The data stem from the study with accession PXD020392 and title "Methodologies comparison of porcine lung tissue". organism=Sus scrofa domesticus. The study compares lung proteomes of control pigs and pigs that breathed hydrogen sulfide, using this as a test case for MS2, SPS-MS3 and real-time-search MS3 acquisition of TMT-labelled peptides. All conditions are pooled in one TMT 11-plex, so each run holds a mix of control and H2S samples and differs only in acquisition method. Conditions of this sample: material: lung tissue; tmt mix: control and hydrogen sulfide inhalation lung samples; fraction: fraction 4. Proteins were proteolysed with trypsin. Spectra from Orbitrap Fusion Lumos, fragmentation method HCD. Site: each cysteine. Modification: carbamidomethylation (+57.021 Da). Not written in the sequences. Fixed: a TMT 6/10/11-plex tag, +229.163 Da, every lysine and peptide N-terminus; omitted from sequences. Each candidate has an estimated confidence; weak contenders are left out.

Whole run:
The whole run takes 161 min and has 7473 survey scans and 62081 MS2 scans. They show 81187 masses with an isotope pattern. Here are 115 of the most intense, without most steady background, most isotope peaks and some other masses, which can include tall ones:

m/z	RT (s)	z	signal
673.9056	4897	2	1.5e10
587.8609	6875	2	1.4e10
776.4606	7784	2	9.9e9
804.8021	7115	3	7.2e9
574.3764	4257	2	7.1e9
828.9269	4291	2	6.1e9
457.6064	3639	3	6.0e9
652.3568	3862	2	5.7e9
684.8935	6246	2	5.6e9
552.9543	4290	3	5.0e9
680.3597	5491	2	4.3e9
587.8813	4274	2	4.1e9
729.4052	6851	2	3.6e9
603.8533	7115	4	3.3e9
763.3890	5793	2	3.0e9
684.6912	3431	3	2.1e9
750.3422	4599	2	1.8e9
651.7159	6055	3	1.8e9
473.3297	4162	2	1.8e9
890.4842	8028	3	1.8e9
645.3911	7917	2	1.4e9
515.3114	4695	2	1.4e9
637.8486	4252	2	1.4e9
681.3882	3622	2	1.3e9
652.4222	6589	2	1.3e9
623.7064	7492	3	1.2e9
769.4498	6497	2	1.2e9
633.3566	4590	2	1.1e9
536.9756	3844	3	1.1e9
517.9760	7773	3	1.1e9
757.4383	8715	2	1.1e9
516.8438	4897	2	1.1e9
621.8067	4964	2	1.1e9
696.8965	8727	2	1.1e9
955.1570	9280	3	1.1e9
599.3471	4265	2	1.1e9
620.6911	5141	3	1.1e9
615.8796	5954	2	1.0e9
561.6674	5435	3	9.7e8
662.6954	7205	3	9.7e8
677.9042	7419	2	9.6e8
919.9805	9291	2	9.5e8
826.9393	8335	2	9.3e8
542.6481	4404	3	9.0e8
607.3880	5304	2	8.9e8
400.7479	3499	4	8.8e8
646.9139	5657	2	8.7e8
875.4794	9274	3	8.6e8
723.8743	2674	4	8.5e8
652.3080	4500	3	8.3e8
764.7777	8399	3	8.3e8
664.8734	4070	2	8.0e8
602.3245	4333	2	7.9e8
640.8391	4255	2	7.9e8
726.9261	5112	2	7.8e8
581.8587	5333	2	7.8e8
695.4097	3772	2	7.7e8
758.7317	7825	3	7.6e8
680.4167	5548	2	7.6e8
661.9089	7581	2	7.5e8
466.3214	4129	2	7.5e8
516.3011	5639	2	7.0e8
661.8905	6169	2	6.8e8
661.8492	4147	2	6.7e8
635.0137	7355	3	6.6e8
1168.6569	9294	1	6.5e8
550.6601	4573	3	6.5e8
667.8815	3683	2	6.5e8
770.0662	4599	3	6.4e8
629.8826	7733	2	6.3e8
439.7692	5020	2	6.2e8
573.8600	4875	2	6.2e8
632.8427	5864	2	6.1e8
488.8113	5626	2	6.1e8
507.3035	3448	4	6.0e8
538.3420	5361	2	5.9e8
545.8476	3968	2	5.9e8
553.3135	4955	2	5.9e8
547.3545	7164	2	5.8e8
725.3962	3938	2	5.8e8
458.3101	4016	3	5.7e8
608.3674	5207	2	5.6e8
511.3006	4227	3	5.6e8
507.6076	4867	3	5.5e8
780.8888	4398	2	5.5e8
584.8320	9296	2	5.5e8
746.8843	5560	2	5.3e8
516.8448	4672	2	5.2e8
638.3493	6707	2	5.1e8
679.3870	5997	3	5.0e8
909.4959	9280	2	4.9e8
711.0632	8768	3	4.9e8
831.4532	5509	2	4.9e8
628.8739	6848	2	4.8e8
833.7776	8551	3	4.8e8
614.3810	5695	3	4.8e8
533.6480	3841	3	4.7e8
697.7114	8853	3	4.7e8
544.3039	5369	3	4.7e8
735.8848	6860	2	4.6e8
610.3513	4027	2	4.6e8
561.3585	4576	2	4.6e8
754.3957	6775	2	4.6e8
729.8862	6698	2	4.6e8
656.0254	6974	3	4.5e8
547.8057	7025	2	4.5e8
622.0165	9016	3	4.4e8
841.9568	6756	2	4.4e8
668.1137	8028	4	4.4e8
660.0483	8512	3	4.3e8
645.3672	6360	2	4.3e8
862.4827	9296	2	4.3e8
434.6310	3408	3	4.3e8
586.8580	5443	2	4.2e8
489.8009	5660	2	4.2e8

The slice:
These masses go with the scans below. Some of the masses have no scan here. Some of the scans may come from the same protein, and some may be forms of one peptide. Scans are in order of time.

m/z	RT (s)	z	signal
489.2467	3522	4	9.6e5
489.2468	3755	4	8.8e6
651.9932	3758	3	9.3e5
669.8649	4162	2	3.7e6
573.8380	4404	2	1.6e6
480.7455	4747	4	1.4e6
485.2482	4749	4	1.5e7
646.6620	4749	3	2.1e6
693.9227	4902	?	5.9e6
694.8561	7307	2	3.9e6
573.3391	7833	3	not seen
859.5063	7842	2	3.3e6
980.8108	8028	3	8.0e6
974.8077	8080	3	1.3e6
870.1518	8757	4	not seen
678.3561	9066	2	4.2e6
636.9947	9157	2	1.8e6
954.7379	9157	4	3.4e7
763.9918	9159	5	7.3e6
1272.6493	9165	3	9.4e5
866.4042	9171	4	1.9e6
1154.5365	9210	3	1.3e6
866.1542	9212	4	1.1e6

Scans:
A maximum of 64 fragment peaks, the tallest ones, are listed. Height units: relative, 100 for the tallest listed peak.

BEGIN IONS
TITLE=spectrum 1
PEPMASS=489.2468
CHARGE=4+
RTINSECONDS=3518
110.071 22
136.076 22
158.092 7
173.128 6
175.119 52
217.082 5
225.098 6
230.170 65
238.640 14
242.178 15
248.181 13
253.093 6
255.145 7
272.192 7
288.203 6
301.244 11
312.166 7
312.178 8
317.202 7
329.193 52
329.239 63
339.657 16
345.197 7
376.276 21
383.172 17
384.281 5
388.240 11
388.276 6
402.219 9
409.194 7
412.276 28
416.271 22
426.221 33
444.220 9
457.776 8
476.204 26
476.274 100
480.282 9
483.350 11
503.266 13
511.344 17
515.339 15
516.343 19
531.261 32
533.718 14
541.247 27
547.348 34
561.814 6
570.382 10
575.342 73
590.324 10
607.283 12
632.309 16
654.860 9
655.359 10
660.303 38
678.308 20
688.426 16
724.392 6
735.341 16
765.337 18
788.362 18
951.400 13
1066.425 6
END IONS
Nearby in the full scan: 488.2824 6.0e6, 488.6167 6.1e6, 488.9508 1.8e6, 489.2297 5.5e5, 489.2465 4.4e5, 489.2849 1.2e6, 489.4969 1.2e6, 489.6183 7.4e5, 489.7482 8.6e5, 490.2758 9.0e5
Top hit: VM(+15.99)VIVTDGESHDNHR
Confidence: 99%
Other contenders: none close
Peaks accounted for: imm(H) (110.071), y1-NH3 (158.092), y1 (175.119), internal TD (217.082), internal SH (225.098), cleaved tag (230.170), internal HD (253.093), a1 (301.244), y2 (312.178), b1 (329.239), y5^2+ (339.657), y6^2+ (383.172), y3-NH3 (409.194), b2-CH4SO (412.276), y3 (426.221), y8^2+ (476.204), b2 (476.274), b3-CH4SO (511.344), y9^2+ (533.718), y4 (541.247), a3 (547.348), b3 (575.342), y5 (678.308), b4 (688.426), y6 (765.337), y8 (951.400), y9 (1066.425)
Probable co-eluting peptide: DGEEAGAYDGPR (3+), giving y3 (329.193), b2 (402.219), y4 (444.220), b3 (531.261), y5 (607.283), b4 (660.303), y7 (735.341), b6 (788.362)

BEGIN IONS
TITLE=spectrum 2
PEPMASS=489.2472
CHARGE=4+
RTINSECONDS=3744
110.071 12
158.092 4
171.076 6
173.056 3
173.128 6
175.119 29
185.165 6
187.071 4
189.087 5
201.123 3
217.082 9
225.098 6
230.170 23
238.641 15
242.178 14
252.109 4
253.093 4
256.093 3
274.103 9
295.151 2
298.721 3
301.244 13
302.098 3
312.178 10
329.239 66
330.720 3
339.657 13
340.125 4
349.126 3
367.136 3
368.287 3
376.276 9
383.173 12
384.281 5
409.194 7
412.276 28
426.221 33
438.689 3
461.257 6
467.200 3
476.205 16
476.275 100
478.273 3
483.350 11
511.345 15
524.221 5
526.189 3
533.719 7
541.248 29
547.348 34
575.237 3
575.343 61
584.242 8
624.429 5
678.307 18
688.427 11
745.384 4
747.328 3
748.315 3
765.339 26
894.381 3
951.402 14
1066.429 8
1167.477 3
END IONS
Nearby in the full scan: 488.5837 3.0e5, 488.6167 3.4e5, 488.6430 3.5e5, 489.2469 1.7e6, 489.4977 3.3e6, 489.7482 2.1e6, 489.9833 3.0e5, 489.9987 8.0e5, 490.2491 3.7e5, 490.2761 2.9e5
Same precursor as scan 1, but 4 min later. Recurring here: scan 1's y5, y5^2+, y6, y6^2+, y8, y8^2+, y9 and y9^2+.
Top hit: VM(+15.99)VIVTDGESHDNHR
Confidence: 99%
Other contenders: none close
Peaks accounted for: imm(H) (110.071), y1-NH3 (158.092), internal DG (173.056), internal VT-CO (173.128), y1 (175.119), internal GE (187.071), internal TD-CO (189.087), internal VT (201.123), internal TD (217.082), internal SH (225.098), cleaved tag (230.170), internal NH (252.109), internal HD (253.093), internal TDG-H2O (256.093), internal TDG (274.103), y2-NH3 (295.151), a1 (301.244), internal DGE (302.098), y2 (312.178), b1 (329.239), y5^2+ (339.657), internal SHD (340.125), internal HDN (367.136), y6^2+ (383.173), y3-NH3 (409.194), b2-CH4SO (412.276), y3 (426.221), y7-H2O^2+ (438.689), y8-H2O^2+ (467.200), y8^2+ (476.205), b2 (476.275), b3-CH4SO (511.345), y4-NH3 (524.221), y9^2+ (533.719), y4 (541.248), a3 (547.348), y10-H2O^2+ (575.237), b3 (575.343), y10^2+ (584.242), b4-CH4SO (624.429), y5 (678.307), b4 (688.427), y6-H2O (747.328), y6-NH3 (748.315), y6 (765.339), y7 (894.381), y8 (951.402), y9 (1066.429), y10 (1167.477)

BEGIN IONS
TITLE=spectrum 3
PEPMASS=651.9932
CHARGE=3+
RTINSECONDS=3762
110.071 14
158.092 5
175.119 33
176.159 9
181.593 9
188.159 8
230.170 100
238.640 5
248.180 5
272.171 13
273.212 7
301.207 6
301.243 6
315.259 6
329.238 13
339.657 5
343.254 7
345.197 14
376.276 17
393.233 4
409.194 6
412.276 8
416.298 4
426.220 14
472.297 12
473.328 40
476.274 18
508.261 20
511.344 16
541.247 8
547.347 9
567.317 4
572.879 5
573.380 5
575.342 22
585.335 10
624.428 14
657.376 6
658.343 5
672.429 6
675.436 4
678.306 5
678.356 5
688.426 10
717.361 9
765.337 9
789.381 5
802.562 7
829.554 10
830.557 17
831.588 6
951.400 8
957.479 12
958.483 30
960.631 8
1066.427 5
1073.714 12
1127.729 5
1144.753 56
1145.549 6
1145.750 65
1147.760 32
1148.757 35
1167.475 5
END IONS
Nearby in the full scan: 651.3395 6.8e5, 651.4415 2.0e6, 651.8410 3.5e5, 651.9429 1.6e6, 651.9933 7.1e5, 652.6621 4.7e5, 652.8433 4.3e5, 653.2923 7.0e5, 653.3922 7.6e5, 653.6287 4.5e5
The same neutral mass as scan 1, in a different charge state, but 4 min later. The peaks in common include scan 1's y1, y3, y4, y5, y5^2+, y6, y8 and y9.
Top hit: VM(+15.99)VIVTDGESHDNHR
Confidence: 99%
Other contenders: none close
Peaks accounted for: imm(H) (110.071), y1-NH3 (158.092), y1 (175.119), cleaved tag (230.170), a1 (301.243), b1 (329.238), y5^2+ (339.657), y3-NH3 (409.194), b2-CH4SO (412.276), y3 (426.220), b2 (476.274), b3-CH4SO (511.344), y4 (541.247), a3 (547.347), b3 (575.342), b4-CH4SO (624.428), y5 (678.306), b4 (688.426), y6 (765.337), y8 (951.400), y9 (1066.427), y10 (1167.475)

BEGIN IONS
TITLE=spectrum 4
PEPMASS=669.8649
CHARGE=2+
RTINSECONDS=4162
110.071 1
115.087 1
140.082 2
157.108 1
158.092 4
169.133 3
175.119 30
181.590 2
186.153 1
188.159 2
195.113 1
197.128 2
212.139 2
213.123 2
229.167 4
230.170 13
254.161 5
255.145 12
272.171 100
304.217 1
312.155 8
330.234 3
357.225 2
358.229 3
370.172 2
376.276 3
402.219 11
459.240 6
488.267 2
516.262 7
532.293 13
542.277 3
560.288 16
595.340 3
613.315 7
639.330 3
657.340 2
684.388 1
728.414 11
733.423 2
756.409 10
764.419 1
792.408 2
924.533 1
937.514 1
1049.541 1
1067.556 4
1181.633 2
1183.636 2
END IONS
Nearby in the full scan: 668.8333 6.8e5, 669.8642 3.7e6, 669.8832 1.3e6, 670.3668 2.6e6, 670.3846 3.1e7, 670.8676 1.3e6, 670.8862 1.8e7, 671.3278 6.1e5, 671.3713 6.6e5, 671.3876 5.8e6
Top hit: GDGTPVPVDPR
Confidence: 99%
Other contenders: none close
Peaks accounted for: y1-H2O (157.108), y1-NH3 (158.092), internal PV-CO (169.133), y1 (175.119), internal PV (197.128), cleaved tag (230.170), y2-H2O (254.161), y2-NH3 (255.145), y2 (272.171), internal PVD (312.155), y3-NH3 (370.172), b2 (402.219), b3 (459.240), a4 (532.293), b4-H2O (542.277), b4 (560.288), b5-H2O (639.330), b5 (657.340), a6 (728.414), b6 (756.409), y9 (937.514), b9-H2O (1049.541), b9 (1067.556)

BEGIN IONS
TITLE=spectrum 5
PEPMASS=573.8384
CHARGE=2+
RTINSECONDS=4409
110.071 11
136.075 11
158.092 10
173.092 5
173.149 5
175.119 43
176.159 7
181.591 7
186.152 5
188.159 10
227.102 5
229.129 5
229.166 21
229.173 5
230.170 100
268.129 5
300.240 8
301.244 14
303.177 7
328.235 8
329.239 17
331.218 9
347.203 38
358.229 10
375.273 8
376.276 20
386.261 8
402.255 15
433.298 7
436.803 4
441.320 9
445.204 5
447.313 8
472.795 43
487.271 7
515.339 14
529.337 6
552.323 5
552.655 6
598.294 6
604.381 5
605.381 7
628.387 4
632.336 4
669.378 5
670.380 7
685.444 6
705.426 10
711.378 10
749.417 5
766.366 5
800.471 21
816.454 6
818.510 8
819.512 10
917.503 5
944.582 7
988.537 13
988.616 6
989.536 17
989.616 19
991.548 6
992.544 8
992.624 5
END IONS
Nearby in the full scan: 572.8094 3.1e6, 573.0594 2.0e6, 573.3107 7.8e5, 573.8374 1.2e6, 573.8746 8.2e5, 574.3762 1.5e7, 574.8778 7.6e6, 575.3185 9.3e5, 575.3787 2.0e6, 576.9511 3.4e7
Top hit: TALGIDTAR
Confidence: 99%
Other contenders: none close
Peaks accounted for: y1-NH3 (158.092), y1 (175.119), y2-NH3 (229.129), cleaved tag (230.170), b1 (331.218), y3 (347.203), b2 (402.255), y4-NH3 (445.204), b3 (515.339), y6 (632.336), b5 (685.444), b6 (800.471), y8 (816.454)

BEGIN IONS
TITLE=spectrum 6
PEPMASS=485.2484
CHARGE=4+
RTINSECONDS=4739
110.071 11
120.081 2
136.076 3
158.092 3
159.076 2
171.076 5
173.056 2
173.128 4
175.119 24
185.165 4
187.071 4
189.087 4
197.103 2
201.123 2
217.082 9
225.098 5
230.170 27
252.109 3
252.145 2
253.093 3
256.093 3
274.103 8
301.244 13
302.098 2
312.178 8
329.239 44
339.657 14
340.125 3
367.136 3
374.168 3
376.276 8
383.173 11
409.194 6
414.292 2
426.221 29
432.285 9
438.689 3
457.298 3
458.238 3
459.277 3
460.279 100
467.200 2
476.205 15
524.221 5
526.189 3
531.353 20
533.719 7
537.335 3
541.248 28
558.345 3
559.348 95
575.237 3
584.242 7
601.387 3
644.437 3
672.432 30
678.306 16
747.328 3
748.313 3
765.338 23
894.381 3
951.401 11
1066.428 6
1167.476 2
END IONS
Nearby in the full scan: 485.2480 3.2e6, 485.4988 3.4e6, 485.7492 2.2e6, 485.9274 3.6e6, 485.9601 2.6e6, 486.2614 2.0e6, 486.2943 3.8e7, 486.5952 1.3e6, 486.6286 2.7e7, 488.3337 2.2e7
Relative to scan 3, this peptide measures about 15.99 Da lighter. Shared peaks include scan 3's y3, y4, y5, y5^2+, y6, y8, y9 and y10. Moved by the same mass: that scan's b2 to 460.279, b3 to 559.348, b4 to 672.432.
Top hit: VMVIVTDGESHDNHR
Confidence: 99%
Other contenders: none close
Peaks accounted for: imm(H) (110.071), y1-NH3 (158.092), internal GE-CO (159.076), internal DG (173.056), internal VT-CO (173.128), y1 (175.119), internal GE (187.071), internal TD-CO (189.087), internal SH-CO (197.103), internal VT (201.123), internal TD (217.082), internal SH (225.098), cleaved tag (230.170), internal NH (252.109), internal HD (253.093), internal TDG-H2O (256.093), internal TDG (274.103), a1 (301.244), internal DGE (302.098), y2 (312.178), b1 (329.239), y5^2+ (339.657), internal SHD (340.125), internal HDN (367.136), y6-H2O^2+ (374.168), y6^2+ (383.173), y3-NH3 (409.194), y3 (426.221), a2 (432.285), y7-H2O^2+ (438.689), b2 (460.279), y8-H2O^2+ (467.200), y8^2+ (476.205), y4-NH3 (524.221), a3 (531.353), y9^2+ (533.719), y4 (541.248), b3 (559.348), y10-H2O^2+ (575.237), y10^2+ (584.242), a4 (644.437), b4 (672.432), y5 (678.306), y6-H2O (747.328), y6-NH3 (748.313), y6 (765.338), y7 (894.381), y8 (951.401), y9 (1066.428), y10 (1167.476)

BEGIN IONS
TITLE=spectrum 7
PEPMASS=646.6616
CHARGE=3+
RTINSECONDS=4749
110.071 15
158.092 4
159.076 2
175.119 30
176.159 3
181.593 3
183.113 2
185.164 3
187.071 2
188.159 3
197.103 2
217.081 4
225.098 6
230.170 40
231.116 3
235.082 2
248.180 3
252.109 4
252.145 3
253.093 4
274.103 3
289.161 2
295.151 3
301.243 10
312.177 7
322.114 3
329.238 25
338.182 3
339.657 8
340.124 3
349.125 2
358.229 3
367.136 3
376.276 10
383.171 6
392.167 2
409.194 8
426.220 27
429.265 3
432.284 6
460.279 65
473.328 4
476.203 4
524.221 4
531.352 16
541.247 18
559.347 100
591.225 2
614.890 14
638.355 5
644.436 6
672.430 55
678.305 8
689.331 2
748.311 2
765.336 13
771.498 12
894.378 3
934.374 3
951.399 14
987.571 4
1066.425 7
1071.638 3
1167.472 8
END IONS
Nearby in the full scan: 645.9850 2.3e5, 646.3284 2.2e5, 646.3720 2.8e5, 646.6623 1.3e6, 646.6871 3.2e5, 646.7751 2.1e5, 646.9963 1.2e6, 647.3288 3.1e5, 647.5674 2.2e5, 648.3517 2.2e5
The same neutral mass as scan 6, in a different charge state and at about the same time. Shared peaks include that scan's y5^2+, y6, y6^2+, y7, y8, y8^2+, y9 and y10.
Top hit: VMVIVTDGESHDNHR
Confidence: 99%
Other contenders: none close
Peaks accounted for: imm(H) (110.071), y1-NH3 (158.092), internal GE-CO (159.076), y1 (175.119), internal GE (187.071), internal SH-CO (197.103), internal TD (217.081), internal SH (225.098), cleaved tag (230.170), internal MV (231.116), internal NH (252.109), internal HD (253.093), internal TDG (274.103), y2-NH3 (295.151), a1 (301.243), y2 (312.177), internal SHD-H2O (322.114), b1 (329.238), y5^2+ (339.657), internal SHD (340.124), internal HDN (367.136), y6^2+ (383.171), y3-NH3 (409.194), y3 (426.220), a2 (432.284), b2 (460.279), y8^2+ (476.203), y4-NH3 (524.221), a3 (531.352), y4 (541.247), b3 (559.347), a4 (644.436), b4 (672.430), y5 (678.305), y6-NH3 (748.311), y6 (765.336), b5 (771.498), y7 (894.378), y8-NH3 (934.374), y8 (951.399), b7 (987.571), y9 (1066.425), y10 (1167.472)

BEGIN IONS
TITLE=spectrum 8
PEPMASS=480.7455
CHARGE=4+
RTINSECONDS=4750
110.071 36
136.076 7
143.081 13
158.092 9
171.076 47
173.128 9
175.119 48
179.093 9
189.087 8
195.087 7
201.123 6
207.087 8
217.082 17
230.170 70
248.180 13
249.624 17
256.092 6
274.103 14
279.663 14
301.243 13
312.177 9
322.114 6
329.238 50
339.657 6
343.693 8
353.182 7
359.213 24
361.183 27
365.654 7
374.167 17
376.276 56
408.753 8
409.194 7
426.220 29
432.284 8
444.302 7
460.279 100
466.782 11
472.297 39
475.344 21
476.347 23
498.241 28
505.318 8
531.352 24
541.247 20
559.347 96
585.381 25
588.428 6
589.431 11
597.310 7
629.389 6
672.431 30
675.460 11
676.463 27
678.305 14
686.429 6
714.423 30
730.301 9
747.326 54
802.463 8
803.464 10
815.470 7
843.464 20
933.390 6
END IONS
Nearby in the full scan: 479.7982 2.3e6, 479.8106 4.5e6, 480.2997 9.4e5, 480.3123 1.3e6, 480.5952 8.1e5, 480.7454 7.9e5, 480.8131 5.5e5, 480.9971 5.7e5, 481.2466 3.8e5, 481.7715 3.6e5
Relative to scan 7, the neutral mass is about 18.01 Da lighter. Shared peaks include that scan's b3, b4, y1, y2, y3, y4, y5 and y5^2+. Moved by the same mass, divided by the ion's charge: that scan's y6 to 747.326, y6^2+ to 374.167, y8 to 933.390.
Top hit: VMVIVTDGES(-18.01)HDNHR
Confidence: 90%
Other contenders: none close
Peaks accounted for: imm(H) (110.071), y1-NH3 (158.092), internal VT-CO (173.128), y1 (175.119), internal S(-18.01)H-CO (179.093), internal TD-CO (189.087), internal VT (201.123), internal S(-18.01)H (207.087), internal TD (217.082), cleaved tag (230.170), internal GES(-18.01) (256.092), internal TDG (274.103), a1 (301.243), y2 (312.177), internal S(-18.01)HD (322.114), b1 (329.238), y5^2+ (339.657), y6-NH3^2+ (365.654), y6^2+ (374.167), y3-NH3 (409.194), y3 (426.220), a2 (432.284), b2 (460.279), a3 (531.352), y4 (541.247), b3 (559.347), b4 (672.431), y5 (678.305), y6-NH3 (730.301), y6 (747.326), y8 (933.390)

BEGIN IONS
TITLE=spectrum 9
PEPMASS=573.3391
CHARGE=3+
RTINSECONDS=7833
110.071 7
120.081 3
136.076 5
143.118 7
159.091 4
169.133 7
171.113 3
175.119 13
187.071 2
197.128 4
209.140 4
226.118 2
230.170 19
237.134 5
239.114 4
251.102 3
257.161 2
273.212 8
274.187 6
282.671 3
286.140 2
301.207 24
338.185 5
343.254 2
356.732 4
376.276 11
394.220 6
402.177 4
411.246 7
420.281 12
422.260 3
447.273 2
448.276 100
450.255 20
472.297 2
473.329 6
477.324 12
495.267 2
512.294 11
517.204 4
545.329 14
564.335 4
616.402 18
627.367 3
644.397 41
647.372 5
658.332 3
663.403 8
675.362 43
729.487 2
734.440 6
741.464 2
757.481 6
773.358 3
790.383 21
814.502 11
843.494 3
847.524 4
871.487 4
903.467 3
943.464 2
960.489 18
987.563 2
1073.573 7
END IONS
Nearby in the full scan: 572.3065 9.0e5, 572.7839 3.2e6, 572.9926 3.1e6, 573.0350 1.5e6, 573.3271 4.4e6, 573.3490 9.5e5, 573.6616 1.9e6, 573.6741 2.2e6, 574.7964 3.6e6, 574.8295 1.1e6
Top hit: GYPQPVIAWTK
Confidence: 99%
Other contenders: none close
Peaks accounted for: imm(Y) (136.076), imm(W) (159.091), cleaved tag (230.170), y1 (376.276), a2 (422.260), b2 (450.255), y2 (477.324), a4 (647.372), y3 (663.403), b4 (675.362), y4 (734.440), a6 (843.494), y5 (847.524), b6 (871.487)
Probable co-eluting peptide: AFPVLGIDYTHVR (3+), giving y1 (175.119), y2 (274.187), y3 (411.246), b2 (448.276), y4 (512.294), b3 (545.329), b4 (644.397), b5 (757.481), y6 (790.383), b6 (814.502), y7 (903.467), y8 (960.489), y9 (1073.573)

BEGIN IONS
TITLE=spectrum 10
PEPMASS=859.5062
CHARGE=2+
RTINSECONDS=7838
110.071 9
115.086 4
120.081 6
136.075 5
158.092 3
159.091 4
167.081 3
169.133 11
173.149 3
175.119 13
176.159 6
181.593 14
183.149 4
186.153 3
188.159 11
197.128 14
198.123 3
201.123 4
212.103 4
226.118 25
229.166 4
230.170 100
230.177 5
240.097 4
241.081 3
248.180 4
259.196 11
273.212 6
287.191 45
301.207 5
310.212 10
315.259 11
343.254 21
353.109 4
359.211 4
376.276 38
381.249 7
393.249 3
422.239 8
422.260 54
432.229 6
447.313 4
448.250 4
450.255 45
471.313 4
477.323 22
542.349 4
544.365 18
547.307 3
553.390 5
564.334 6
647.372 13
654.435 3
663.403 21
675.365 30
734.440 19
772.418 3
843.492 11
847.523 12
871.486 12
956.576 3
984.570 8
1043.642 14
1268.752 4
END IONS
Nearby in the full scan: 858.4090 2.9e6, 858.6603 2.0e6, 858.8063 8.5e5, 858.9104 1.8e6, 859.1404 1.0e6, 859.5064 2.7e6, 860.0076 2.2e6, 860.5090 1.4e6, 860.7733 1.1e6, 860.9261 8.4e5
Same neutral mass as scan 9, in a different charge state and at about the same time. Shared peaks include scan 9's b2, b4, b6, y1, y2, y3, y4 and y5.
Top hit: GYPQPVIAWTK
Confidence: 99%
Other contenders: none close
Peaks accounted for: imm(Y) (136.075), imm(W) (159.091), internal PV-CO (169.133), internal PV (197.128), internal PQ-CO (198.123), internal PQ (226.118), cleaved tag (230.170), a1 (259.196), b1 (287.191), internal PVI (310.212), y1 (376.276), internal PVIA (381.249), internal PQPV (422.239), a2 (422.260), b2 (450.255), y2 (477.323), b3 (547.307), a4 (647.372), y3 (663.403), b4 (675.365), y4 (734.440), b5 (772.418), a6 (843.492), y5 (847.523), b6 (871.486), a7 (956.576), b7 (984.570), y7 (1043.642), y9 (1268.752)

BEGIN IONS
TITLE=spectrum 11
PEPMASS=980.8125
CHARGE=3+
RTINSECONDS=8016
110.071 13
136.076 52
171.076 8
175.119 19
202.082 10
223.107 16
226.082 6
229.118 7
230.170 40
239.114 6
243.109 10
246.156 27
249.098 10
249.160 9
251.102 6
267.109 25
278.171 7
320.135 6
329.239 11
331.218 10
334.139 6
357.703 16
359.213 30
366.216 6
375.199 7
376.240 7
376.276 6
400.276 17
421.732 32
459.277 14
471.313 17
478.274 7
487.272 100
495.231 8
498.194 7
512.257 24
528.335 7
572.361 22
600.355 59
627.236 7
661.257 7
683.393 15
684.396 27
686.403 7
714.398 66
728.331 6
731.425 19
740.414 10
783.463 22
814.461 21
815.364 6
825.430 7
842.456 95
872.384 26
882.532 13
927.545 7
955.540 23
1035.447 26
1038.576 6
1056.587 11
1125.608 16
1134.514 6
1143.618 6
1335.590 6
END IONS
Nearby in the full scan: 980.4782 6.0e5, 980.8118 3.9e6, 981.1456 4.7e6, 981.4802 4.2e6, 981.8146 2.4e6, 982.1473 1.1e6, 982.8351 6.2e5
Top hit: EQINQLTSYIDASNVYGSSEHEAR
Confidence: 99%
Other contenders: none close
Peaks accounted for: imm(H) (110.071), imm(Y) (136.076), y1 (175.119), internal SN (202.082), internal SY-CO (223.107), internal ID (229.118), cleaved tag (230.170), internal EH-CO (239.114), internal NQ (243.109), y2 (246.156), internal EH-H2O (249.098), internal SY (251.102), internal EH (267.109), a1 (331.218), b1 (359.213), y3 (375.199), a2 (459.277), b2 (487.272), y4-NH3 (495.231), y4 (512.257), a3 (572.361), b3 (600.355), a4 (686.403), b4 (714.398), y6 (728.331), a5 (814.461), y7 (815.364), b5-NH3 (825.430), b5 (842.456), y8 (872.384), a6 (927.545), b6 (955.540), y9 (1035.447), b7-H2O (1038.576), b7 (1056.587), b8-H2O (1125.608), y10 (1134.514), b8 (1143.618), y12 (1335.590)

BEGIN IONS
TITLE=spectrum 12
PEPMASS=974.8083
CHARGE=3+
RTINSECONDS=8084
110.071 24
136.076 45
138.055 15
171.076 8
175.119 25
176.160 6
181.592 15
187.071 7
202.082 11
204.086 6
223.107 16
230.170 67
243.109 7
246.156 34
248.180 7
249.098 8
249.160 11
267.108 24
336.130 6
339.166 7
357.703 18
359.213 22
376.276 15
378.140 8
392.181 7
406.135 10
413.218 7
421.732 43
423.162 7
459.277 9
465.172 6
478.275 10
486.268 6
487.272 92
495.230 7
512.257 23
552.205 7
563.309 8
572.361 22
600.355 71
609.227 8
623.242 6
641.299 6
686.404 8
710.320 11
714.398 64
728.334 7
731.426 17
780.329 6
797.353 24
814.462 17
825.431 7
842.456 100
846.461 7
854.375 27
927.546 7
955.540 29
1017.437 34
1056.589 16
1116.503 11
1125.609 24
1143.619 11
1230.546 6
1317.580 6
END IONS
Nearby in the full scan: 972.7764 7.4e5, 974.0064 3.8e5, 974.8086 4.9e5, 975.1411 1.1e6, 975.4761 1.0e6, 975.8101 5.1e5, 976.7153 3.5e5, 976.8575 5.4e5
Against scan 11, the neutral mass is about 18.01 Da lighter. Shared peaks include that scan's b5, b6, b7, b8, y1, y2, y4 and y6. Moved by the same mass: that scan's y7 to 797.353, y8 to 854.375, y9 to 1017.437, y10 to 1116.503, y12 to 1317.580.
Top hit: EQINQLTSYIDASNVYGS(-18.01)SEHEAR
Confidence: 55%
Other contenders: EQINQLTSYIDASNVYGSS(-18.01)EHEAR (prob. 35%)
Peaks accounted for, assuming the first: imm(H) (110.071), imm(Y) (136.076), y1 (175.119), internal DA (187.071), internal SN (202.082), cleaved tag (230.170), internal NQ (243.109), y2 (246.156), internal EH-H2O (249.098), internal EH (267.108), b1 (359.213), internal YID (392.181), internal S(-18.01)SEH (423.162), a2 (459.277), b2 (487.272), y4-NH3 (495.230), y4 (512.257), a3 (572.361), b3 (600.355), y5 (641.299), a4 (686.404), y6-H2O (710.320), b4 (714.398), y6 (728.334), y7-NH3 (780.329), y7 (797.353), a5 (814.462), b5-NH3 (825.431), b5 (842.456), y8 (854.375), a6 (927.546), b6 (955.540), y9 (1017.437), b7 (1056.589), y10 (1116.503), b8-H2O (1125.609), b8 (1143.619), y11 (1230.546), y12 (1317.580)

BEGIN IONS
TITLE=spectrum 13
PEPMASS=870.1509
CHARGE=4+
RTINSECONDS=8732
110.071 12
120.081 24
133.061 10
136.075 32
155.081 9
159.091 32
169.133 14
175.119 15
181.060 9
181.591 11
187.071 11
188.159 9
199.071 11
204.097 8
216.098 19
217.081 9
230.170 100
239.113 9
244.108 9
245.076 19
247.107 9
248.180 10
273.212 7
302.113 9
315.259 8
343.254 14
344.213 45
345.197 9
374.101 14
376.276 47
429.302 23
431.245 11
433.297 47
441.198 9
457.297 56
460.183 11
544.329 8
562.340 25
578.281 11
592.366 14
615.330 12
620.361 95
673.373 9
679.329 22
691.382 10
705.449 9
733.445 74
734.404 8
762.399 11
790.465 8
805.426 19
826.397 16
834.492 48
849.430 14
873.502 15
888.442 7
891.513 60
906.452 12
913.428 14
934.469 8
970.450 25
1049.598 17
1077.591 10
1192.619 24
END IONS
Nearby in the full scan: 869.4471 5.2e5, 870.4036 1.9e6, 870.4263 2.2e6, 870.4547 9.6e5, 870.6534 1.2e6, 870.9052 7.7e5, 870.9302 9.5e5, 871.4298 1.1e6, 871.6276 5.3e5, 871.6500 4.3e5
Top hit: NSM(+15.99)TFSGPVEDM(+15.99)FGYTVQQYENEEGK
Confidence: 99%
Other contenders: none close
Peaks accounted for: imm(F) (120.081), imm(Y) (136.075), cleaved tag (230.170), b1 (344.213), y1 (376.276), b2 (431.245), y2 (433.297), internal PVED (441.198), y3-H2O (544.329), y3 (562.340), b3 (578.281), b4-CH4SO (615.330), y4-H2O (673.373), b4 (679.329), y4 (691.382), b5-CH4SO (762.399), y5 (805.426), b5 (826.397), b6-CH4SO (849.430), b7-CH4SO (906.452), b6 (913.428), y6 (934.469), b7 (970.450)

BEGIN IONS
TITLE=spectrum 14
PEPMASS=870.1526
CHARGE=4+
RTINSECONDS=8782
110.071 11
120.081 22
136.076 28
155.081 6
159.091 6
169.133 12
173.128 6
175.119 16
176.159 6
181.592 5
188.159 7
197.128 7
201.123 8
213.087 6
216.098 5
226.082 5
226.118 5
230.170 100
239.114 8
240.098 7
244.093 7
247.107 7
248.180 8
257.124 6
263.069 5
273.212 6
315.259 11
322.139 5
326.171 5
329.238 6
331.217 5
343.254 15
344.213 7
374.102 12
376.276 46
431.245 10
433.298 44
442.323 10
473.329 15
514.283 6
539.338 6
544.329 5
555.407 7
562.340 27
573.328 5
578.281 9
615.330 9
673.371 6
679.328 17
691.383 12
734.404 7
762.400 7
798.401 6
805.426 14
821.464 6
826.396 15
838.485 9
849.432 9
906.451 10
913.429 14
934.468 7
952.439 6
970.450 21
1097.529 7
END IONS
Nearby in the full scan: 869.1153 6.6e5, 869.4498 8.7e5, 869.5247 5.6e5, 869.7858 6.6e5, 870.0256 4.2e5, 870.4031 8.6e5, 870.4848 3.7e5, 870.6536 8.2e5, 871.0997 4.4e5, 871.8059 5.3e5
The same precursor as scan 13. The peaks in common include scan 13's b6, b7, y1, y2, y3, y4, y5 and y6.
Top hit: NSM(+15.99)TFSGPVEDM(+15.99)FGYTVQQYENEEGK
Confidence: 99%
Other contenders: none close
Peaks accounted for: imm(F) (120.081), imm(Y) (136.076), internal GP (155.081), internal PV-CO (169.133), internal TV-CO (173.128), internal PV (197.128), internal TV (201.123), internal EN-CO (216.098), internal EN-H2O (226.082), cleaved tag (230.170), internal EN (244.093), internal QQ (257.124), internal DM(+15.99) (263.069), internal GYT (322.139), internal PVE (326.171), b1 (344.213), y1 (376.276), b2 (431.245), y2 (433.298), b3-CH4SO (514.283), y3-H2O (544.329), y3 (562.340), b3 (578.281), b4-CH4SO (615.330), y4-H2O (673.371), b4 (679.328), y4 (691.383), b5-CH4SO (762.400), a5 (798.401), y5 (805.426), b5 (826.396), b6-CH4SO (849.432), b7-CH4SO (906.451), b6 (913.429), y6 (934.468), b7-H2O (952.439), b7 (970.450), y7 (1097.529)

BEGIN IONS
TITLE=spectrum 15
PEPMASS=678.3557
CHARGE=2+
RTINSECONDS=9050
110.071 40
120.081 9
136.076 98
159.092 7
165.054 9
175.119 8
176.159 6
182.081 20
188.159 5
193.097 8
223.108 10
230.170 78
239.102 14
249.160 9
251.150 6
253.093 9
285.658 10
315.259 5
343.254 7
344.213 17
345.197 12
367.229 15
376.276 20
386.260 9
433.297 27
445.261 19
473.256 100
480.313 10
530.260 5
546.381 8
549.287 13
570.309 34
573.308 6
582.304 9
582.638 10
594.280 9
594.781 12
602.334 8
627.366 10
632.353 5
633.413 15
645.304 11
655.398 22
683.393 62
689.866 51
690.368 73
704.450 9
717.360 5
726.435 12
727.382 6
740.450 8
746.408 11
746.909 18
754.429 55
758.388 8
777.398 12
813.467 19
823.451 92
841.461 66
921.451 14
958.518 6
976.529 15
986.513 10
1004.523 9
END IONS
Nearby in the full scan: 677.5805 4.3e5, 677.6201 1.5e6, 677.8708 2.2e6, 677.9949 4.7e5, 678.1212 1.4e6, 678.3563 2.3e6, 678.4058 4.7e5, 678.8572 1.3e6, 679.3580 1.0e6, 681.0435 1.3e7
Top hit: NEPLASYLGY
Confidence: 99%
Other contenders: none close
Peaks accounted for: imm(Y) (136.076), y1 (182.081), cleaved tag (230.170), y2 (239.102), b1 (344.213), a2 (445.261), b2 (473.256), b3 (570.309), a4 (655.398), b4 (683.393), a5 (726.435), b5 (754.429), a6 (813.467), b6-H2O (823.451), b6 (841.461), a7 (976.529), b7-H2O (986.513), b7 (1004.523)

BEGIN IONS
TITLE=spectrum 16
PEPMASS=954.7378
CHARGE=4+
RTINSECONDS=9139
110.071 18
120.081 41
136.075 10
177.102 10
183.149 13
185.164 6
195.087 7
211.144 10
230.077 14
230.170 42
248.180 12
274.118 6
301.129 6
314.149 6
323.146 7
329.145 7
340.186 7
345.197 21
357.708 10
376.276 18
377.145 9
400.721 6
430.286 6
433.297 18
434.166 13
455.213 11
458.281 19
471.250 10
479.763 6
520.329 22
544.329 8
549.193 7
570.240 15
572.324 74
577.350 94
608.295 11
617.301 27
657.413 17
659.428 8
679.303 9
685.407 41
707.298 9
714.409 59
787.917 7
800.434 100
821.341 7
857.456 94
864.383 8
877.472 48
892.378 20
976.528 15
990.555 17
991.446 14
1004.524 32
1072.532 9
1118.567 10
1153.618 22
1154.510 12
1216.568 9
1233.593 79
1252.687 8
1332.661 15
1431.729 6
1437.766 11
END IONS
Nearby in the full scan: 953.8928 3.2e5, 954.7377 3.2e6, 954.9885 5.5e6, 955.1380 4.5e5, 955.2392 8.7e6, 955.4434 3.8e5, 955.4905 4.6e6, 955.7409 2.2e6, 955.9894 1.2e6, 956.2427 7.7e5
Top hit: DLNLDGFNDVVIGAPLEDDHGGAVYIYHGSGK
Confidence: 99%
Other contenders: none close
Peaks accounted for: imm(H) (110.071), imm(F) (120.081), imm(Y) (136.075), internal PL-CO (183.149), internal HG (195.087), internal PL (211.144), internal ND (230.077), cleaved tag (230.170), internal YH (301.129), internal HGGA (323.146), internal NDV (329.145), internal PLE (340.186), b1 (345.197), y5^2+ (357.708), y1 (376.276), internal FND (377.145), a2 (430.286), y2 (433.297), internal DGFN (434.166), internal PLED (455.213), b2 (458.281), y3 (520.329), a3 (544.329), internal PLEDD (570.240), b3 (572.324), y4 (577.350), a4 (657.413), b4 (685.407), internal PLEDDH (707.298), y5 (714.409), y13^2+ (787.917), b5 (800.434), b6 (857.456), y6 (877.472), a7 (976.528), y7 (990.555), b7 (1004.524), y18^2+ (1072.532), b8 (1118.567), y8 (1153.618), b9-NH3 (1216.568), b9 (1233.593), y9 (1252.687), b10 (1332.661), b11 (1431.729), y12 (1437.766)

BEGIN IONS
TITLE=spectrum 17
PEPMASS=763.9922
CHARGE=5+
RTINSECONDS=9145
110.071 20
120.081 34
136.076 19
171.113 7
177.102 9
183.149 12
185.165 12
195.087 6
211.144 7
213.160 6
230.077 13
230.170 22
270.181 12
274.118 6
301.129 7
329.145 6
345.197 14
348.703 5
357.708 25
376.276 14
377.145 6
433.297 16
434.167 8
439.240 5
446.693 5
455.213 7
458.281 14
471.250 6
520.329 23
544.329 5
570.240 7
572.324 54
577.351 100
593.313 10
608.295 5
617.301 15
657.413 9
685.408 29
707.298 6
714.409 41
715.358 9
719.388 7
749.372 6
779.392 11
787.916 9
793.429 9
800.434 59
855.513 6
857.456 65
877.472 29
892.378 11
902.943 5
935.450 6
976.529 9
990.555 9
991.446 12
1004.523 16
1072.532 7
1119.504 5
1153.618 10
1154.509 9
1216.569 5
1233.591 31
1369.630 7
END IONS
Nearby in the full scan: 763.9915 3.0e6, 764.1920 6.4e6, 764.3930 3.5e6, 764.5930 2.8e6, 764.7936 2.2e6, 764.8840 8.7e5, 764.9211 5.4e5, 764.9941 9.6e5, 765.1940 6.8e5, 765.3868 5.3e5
The same neutral mass as scan 16, at another charge and at about the same time. Recurring here: that scan's y4, y5, y5^2+, y6, y7, y8, y13^2+ and y18^2+.
Top hit: DLNLDGFNDVVIGAPLEDDHGGAVYIYHGSGK
Confidence: 99%
Other contenders: none close
Peaks accounted for: imm(H) (110.071), imm(F) (120.081), imm(Y) (136.076), internal IG (171.113), internal PL-CO (183.149), internal VI-CO (185.165), internal HG (195.087), internal PL (211.144), internal VI (213.160), internal ND (230.077), cleaved tag (230.170), internal VIG (270.181), internal YH (301.129), internal NDV (329.145), b1 (345.197), y5-H2O^2+ (348.703), y5^2+ (357.708), y1 (376.276), internal FND (377.145), y2 (433.297), internal DGFN (434.167), y6^2+ (439.240), internal PLED (455.213), b2 (458.281), y3 (520.329), a3 (544.329), internal PLEDD (570.240), b3 (572.324), y4 (577.351), a4 (657.413), b4 (685.408), internal PLEDDH (707.298), y5 (714.409), y18^3+ (715.358), y12^2+ (719.388), y13^2+ (787.916), b5 (800.434), b6 (857.456), y6 (877.472), y15^2+ (902.943), a7 (976.529), y7 (990.555), b7 (1004.523), y18^2+ (1072.532), y8 (1153.618), b9-NH3 (1216.569), b9 (1233.591)

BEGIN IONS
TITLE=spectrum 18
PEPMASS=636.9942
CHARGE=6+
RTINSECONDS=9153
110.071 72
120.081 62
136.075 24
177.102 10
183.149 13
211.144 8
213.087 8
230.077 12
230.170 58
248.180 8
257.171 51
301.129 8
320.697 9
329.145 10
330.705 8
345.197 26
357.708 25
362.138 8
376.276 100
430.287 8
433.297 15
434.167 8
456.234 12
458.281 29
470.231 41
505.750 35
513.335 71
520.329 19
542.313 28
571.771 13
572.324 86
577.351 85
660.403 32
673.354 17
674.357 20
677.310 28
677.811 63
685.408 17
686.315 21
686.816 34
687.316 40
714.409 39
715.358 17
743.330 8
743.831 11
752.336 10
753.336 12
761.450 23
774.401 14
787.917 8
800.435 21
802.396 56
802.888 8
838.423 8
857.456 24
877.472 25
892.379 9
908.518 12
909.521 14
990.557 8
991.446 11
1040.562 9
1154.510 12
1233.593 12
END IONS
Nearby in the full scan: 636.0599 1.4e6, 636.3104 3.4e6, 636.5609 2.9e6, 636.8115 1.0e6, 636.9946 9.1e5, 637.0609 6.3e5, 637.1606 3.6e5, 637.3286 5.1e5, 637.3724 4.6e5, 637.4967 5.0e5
Top hit: DLNLDGFNDVVIGAPLEDDHGGAVYIYHGSGK picked at isotope +1
Confidence: 99%
Other contenders: none close
Peaks accounted for: imm(H) (110.071), imm(F) (120.081), imm(Y) (136.075), internal PL-CO (183.149), internal PL (211.144), internal ND (230.077), cleaved tag (230.170), internal YH (301.129), internal NDV (329.145), b1 (345.197), y5^2+ (357.708), y1 (376.276), a2 (430.287), y2 (433.297), internal DGFN (434.167), b2 (458.281), y3 (520.329), b3 (572.324), y4 (577.351), b4 (685.408), y5 (714.409), y18^3+ (715.358), y13^2+ (787.917), b5 (800.435), b6 (857.456), y6 (877.472), y7 (990.557), b9 (1233.593)

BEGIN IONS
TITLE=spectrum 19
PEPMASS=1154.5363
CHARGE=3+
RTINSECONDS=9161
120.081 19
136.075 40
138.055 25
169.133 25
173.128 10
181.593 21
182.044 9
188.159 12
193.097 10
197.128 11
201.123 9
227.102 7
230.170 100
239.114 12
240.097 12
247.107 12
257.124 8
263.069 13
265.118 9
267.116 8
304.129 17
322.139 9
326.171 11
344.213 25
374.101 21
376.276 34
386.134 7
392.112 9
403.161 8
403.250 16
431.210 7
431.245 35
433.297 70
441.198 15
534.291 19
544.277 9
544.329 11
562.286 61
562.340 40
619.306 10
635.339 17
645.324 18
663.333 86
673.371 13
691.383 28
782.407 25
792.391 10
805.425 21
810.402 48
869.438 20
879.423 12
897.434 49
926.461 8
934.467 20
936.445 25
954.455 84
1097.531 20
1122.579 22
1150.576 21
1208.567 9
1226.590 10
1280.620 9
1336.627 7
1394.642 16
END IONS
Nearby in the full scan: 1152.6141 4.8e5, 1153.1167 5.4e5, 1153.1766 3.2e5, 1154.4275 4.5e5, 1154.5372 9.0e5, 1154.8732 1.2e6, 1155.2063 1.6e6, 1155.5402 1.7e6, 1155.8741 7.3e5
Relative to scan 13, this peptide measures about 15.99 Da lighter. Recurring here: that scan's b1, b2, y1, y2, y3, y4, y5 and y6. Moved by the same mass: scan 13's b3 to 562.286, b4 to 663.333, b5 to 810.402, b6 to 897.434, b7 to 954.455.
Top hit: NSMTFSGPVEDM(+15.99)FGYTVQQYENEEGK
Confidence: 99%
Other contenders: none close
Peaks accounted for: imm(F) (120.081), imm(Y) (136.075), internal PV-CO (169.133), internal TV-CO (173.128), internal PV (197.128), internal TV (201.123), cleaved tag (230.170), internal YT-H2O (247.107), internal QQ (257.124), internal DM(+15.99) (263.069), internal YT (265.118), internal GYT-H2O (304.129), internal GYT (322.139), internal PVE (326.171), b1 (344.213), internal EDM(+15.99)-H2O (374.101), y1 (376.276), internal EDM(+15.99) (392.112), a2 (403.250), b2 (431.245), y2 (433.297), internal PVED (441.198), a3 (534.291), b3-H2O (544.277), y3-H2O (544.329), b3 (562.286), y3 (562.340), a4 (635.339), b4-H2O (645.324), b4 (663.333), y4-H2O (673.371), y4 (691.383), a5 (782.407), b5-H2O (792.391), y5 (805.425), b5 (810.402), a6 (869.438), b6-H2O (879.423), b6 (897.434), a7 (926.461), y6 (934.467), b7-H2O (936.445), b7 (954.455), y7 (1097.531), a9 (1122.579), b9 (1150.576), y8-NH3 (1208.567), y9-NH3 (1336.627), b11 (1394.642)

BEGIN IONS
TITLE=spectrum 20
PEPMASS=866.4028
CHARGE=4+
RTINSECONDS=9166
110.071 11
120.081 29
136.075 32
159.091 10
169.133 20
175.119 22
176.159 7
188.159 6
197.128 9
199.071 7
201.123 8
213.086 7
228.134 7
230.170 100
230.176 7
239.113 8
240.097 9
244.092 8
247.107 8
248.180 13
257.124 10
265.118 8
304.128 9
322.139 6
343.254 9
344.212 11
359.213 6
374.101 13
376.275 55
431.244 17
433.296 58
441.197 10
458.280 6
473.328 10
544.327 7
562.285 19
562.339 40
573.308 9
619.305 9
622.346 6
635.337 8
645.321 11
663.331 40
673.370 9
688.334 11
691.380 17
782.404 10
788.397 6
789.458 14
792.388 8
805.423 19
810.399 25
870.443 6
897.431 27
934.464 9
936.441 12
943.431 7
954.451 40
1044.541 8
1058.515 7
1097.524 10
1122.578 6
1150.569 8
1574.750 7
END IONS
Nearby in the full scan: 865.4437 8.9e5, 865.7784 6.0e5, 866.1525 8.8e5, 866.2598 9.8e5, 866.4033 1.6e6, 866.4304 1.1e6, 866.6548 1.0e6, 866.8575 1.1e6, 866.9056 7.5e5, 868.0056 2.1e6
Top hit: NSMTFSGPVEDM(+15.99)FGYTVQQYENEEGK picked at isotope +1
Confidence: 90%
Other contenders: none close
Peaks accounted for: imm(F) (120.081), imm(Y) (136.075), internal PV-CO (169.133), internal PV (197.128), internal TV (201.123), internal VQ (228.134), cleaved tag (230.170), internal EN (244.092), internal YT-H2O (247.107), internal QQ (257.124), internal YT (265.118), internal GYT-H2O (304.128), internal GYT (322.139), b1 (344.212), y1 (376.275), b2 (431.244), y2 (433.296), internal PVED (441.197), y3-H2O (544.327), b3 (562.285), y3 (562.339), a4 (635.337), b4-H2O (645.321), b4 (663.331), y4-H2O (673.370), y4 (691.380), a5 (782.404), y5-NH3 (788.397), b5-H2O (792.388), y5 (805.423), b5 (810.399), b6 (897.431), y6 (934.464), b7-H2O (936.441), b7 (954.451), y7 (1097.524), a9 (1122.578), b9 (1150.569)

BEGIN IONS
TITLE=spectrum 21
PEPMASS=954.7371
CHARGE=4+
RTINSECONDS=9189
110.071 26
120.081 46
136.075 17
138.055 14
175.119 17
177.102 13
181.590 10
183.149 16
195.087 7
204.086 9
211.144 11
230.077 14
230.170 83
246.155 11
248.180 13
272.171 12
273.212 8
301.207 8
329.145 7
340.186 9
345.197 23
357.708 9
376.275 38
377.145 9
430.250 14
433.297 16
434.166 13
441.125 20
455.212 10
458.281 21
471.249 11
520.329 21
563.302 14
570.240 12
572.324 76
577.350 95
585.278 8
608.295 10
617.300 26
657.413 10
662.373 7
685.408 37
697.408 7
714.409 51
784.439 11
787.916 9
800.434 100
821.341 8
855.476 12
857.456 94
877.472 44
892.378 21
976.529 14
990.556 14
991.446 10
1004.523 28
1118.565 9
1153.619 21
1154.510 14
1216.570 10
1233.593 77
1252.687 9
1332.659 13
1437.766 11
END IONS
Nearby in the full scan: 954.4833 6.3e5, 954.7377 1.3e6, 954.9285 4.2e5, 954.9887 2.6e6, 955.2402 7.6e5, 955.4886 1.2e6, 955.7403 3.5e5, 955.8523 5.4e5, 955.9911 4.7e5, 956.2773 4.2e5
The same precursor as scan 16. Recurring here: scan 16's y5, y5^2+, y6, y7, y8, y9, y12 and y13^2+.
Top hit: DLNLDGFNDVVIGAPLEDDHGGAVYIYHGSGK
Confidence: 99%
Other contenders: none close
Peaks accounted for: imm(H) (110.071), imm(F) (120.081), imm(Y) (136.075), internal PL-CO (183.149), internal HG (195.087), internal PL (211.144), internal ND (230.077), cleaved tag (230.170), internal NDV (329.145), internal PLE (340.186), b1 (345.197), y5^2+ (357.708), y1 (376.275), internal FND (377.145), y2 (433.297), internal DGFN (434.166), internal PLED (455.212), b2 (458.281), y3 (520.329), internal PLEDD (570.240), b3 (572.324), y4 (577.350), a4 (657.413), b4 (685.408), y5 (714.409), y13^2+ (787.916), b5 (800.434), b6 (857.456), y6 (877.472), a7 (976.529), y7 (990.556), b7 (1004.523), b8 (1118.565), y8 (1153.619), b9-NH3 (1216.570), b9 (1233.593), y9 (1252.687), b10 (1332.659), y12 (1437.766)

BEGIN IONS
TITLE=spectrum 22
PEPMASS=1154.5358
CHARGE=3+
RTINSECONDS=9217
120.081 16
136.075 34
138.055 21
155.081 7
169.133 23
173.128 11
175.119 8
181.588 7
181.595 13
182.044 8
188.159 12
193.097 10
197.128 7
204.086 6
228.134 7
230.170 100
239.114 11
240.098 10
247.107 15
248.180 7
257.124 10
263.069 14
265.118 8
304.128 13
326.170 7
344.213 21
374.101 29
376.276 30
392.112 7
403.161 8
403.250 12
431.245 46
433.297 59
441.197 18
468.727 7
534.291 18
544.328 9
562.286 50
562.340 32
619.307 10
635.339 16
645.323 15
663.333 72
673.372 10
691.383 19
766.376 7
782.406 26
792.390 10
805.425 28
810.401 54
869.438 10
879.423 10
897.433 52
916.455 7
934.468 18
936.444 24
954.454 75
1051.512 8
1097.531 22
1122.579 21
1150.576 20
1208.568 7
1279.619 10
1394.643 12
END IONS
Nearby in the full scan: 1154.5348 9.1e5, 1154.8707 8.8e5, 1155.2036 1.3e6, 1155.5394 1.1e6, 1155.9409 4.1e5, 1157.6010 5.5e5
The same precursor as scan 19. Recurring here: scan 19's b11, y1, y2, y3, y4, y5, y6 and y7.
Top hit: NSMTFSGPVEDM(+15.99)FGYTVQQYENEEGK
Confidence: 99%
Other contenders: none close
Peaks accounted for: imm(F) (120.081), imm(Y) (136.075), internal GP (155.081), internal PV-CO (169.133), internal PV (197.128), internal VQ (228.134), cleaved tag (230.170), internal YT-H2O (247.107), internal QQ (257.124), internal DM(+15.99) (263.069), internal YT (265.118), internal PVE (326.170), b1 (344.213), internal EDM(+15.99)-H2O (374.101), y1 (376.276), internal EDM(+15.99) (392.112), a2 (403.250), b2 (431.245), y2 (433.297), internal PVED (441.197), a3 (534.291), y3-H2O (544.328), b3 (562.286), y3 (562.340), a4 (635.339), b4-H2O (645.323), b4 (663.333), y4-H2O (673.372), y4 (691.383), a5 (782.406), b5-H2O (792.390), y5 (805.425), b5 (810.401), a6 (869.438), b6-H2O (879.423), b6 (897.433), y6-H2O (916.455), y6 (934.468), b7-H2O (936.444), b7 (954.454), b8 (1051.512), y7 (1097.531), a9 (1122.579), b9 (1150.576), y8-NH3 (1208.568), b10 (1279.619), b11 (1394.643)

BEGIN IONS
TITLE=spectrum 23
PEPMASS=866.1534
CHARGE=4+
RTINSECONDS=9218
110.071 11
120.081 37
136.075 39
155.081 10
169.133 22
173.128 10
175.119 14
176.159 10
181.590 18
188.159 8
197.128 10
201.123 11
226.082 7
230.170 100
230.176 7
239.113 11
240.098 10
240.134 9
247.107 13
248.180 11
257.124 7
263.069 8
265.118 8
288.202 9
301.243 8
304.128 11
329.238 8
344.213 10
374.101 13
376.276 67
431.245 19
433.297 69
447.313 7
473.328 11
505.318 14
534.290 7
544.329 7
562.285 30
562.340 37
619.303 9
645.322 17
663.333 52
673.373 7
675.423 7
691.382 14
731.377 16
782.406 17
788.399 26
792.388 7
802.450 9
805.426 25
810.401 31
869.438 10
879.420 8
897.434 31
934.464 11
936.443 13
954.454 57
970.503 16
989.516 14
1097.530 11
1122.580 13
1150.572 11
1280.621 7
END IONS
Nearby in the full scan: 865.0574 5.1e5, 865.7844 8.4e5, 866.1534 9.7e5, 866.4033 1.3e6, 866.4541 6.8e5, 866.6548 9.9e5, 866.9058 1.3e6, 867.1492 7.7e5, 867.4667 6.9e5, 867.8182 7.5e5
The same neutral mass as scan 22, at another charge and at about the same time. Shared peaks include scan 22's b9, y1, y2, y3, y4, y5, y6 and y7.
Top hit: NSMTFSGPVEDM(+15.99)FGYTVQQYENEEGK
Confidence: 99%
Other contenders: none close
Peaks accounted for: imm(F) (120.081), imm(Y) (136.075), internal GP (155.081), internal PV-CO (169.133), internal TV-CO (173.128), internal PV (197.128), internal TV (201.123), cleaved tag (230.170), internal YT-H2O (247.107), internal QQ (257.124), internal DM(+15.99) (263.069), internal YT (265.118), b1 (344.213), y1 (376.276), b2 (431.245), y2 (433.297), a3 (534.290), y3-H2O (544.329), b3 (562.285), y3 (562.340), b4-H2O (645.322), b4 (663.333), y4-H2O (673.373), y4 (691.382), a5 (782.406), y5-NH3 (788.399), b5-H2O (792.388), y5 (805.426), b5 (810.401), a6 (869.438), b6-H2O (879.420), b6 (897.434), y6 (934.464), b7-H2O (936.443), b7 (954.454), y7 (1097.530), a9 (1122.580), b9 (1150.572)

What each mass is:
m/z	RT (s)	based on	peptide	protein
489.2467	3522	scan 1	VM(+15.99)VIVTDGESHDNHR	Integrin alpha-1 (A0A8D0W0S7)
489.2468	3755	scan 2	VM(+15.99)VIVTDGESHDNHR	Integrin alpha-1 (A0A8D0W0S7)
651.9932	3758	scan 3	VM(+15.99)VIVTDGESHDNHR	Integrin alpha-1 (A0A8D0W0S7)
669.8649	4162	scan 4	GDGTPVPVDPR	PXDN
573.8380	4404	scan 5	TALGIDTAR	Integrin alpha-1 (A0A8D0W0S7)
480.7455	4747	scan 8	VMVIVTDGES(-18.01)HDNHR	Integrin alpha-1 (A0A8D0W0S7)
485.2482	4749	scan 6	VMVIVTDGESHDNHR	Integrin alpha-1 (A0A8D0W0S7)
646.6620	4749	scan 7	VMVIVTDGESHDNHR	Integrin alpha-1 (A0A8D0W0S7)
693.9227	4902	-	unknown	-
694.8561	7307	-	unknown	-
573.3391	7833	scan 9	GYPQPVIAWTK	PXDN
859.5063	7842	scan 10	GYPQPVIAWTK	PXDN
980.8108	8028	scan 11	EQINQLTSYIDASNVYGSSEHEAR	PXDN
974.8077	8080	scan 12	EQINQLTSYIDASNVYGS(-18.01)SEHEAR (site uncertain)	PXDN
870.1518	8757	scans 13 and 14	NSM(+15.99)TFSGPVEDM(+15.99)FGYTVQQYENEEGK	Integrin alpha-1 (A0A8D0W0S7)
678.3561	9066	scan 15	NEPLASYLGY	Integrin alpha-1 (A0A8D0W0S7)
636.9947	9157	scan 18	DLNLDGFNDVVIGAPLEDDHGGAVYIYHGSGK picked at isotope +1	Integrin alpha-1 (A0A8D0W0S7)
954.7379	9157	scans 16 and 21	DLNLDGFNDVVIGAPLEDDHGGAVYIYHGSGK	Integrin alpha-1 (A0A8D0W0S7)
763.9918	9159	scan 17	DLNLDGFNDVVIGAPLEDDHGGAVYIYHGSGK	Integrin alpha-1 (A0A8D0W0S7)
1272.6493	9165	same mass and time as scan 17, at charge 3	DLNLDGFNDVVIGAPLEDDHGGAVYIYHGSGK	Integrin alpha-1 (A0A8D0W0S7)
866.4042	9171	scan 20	NSMTFSGPVEDM(+15.99)FGYTVQQYENEEGK picked at isotope +1	Integrin alpha-1 (A0A8D0W0S7)
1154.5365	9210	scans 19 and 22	NSMTFSGPVEDM(+15.99)FGYTVQQYENEEGK	Integrin alpha-1 (A0A8D0W0S7)
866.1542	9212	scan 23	NSMTFSGPVEDM(+15.99)FGYTVQQYENEEGK	Integrin alpha-1 (A0A8D0W0S7)

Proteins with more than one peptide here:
- Scans 1, 2, 3, 5, 6, 7, 8, 13, 14, 15, 16, 17, 18, 19, 20, 21, 22 and 23: 5 peptides of Integrin alpha-1 (A0A8D0W0S7). These scans cover residues 35-60, 258-266, 283-297, 437-446 and 587-618 of its 1185 residues.
- Scans 4, 9, 10, 11 and 12: 3 peptides of Lactoperoxidase (PXDN, A0A8D1MJU8). These scans cover residues 428-438, 508-518 and 951-974 of its 1529 residues.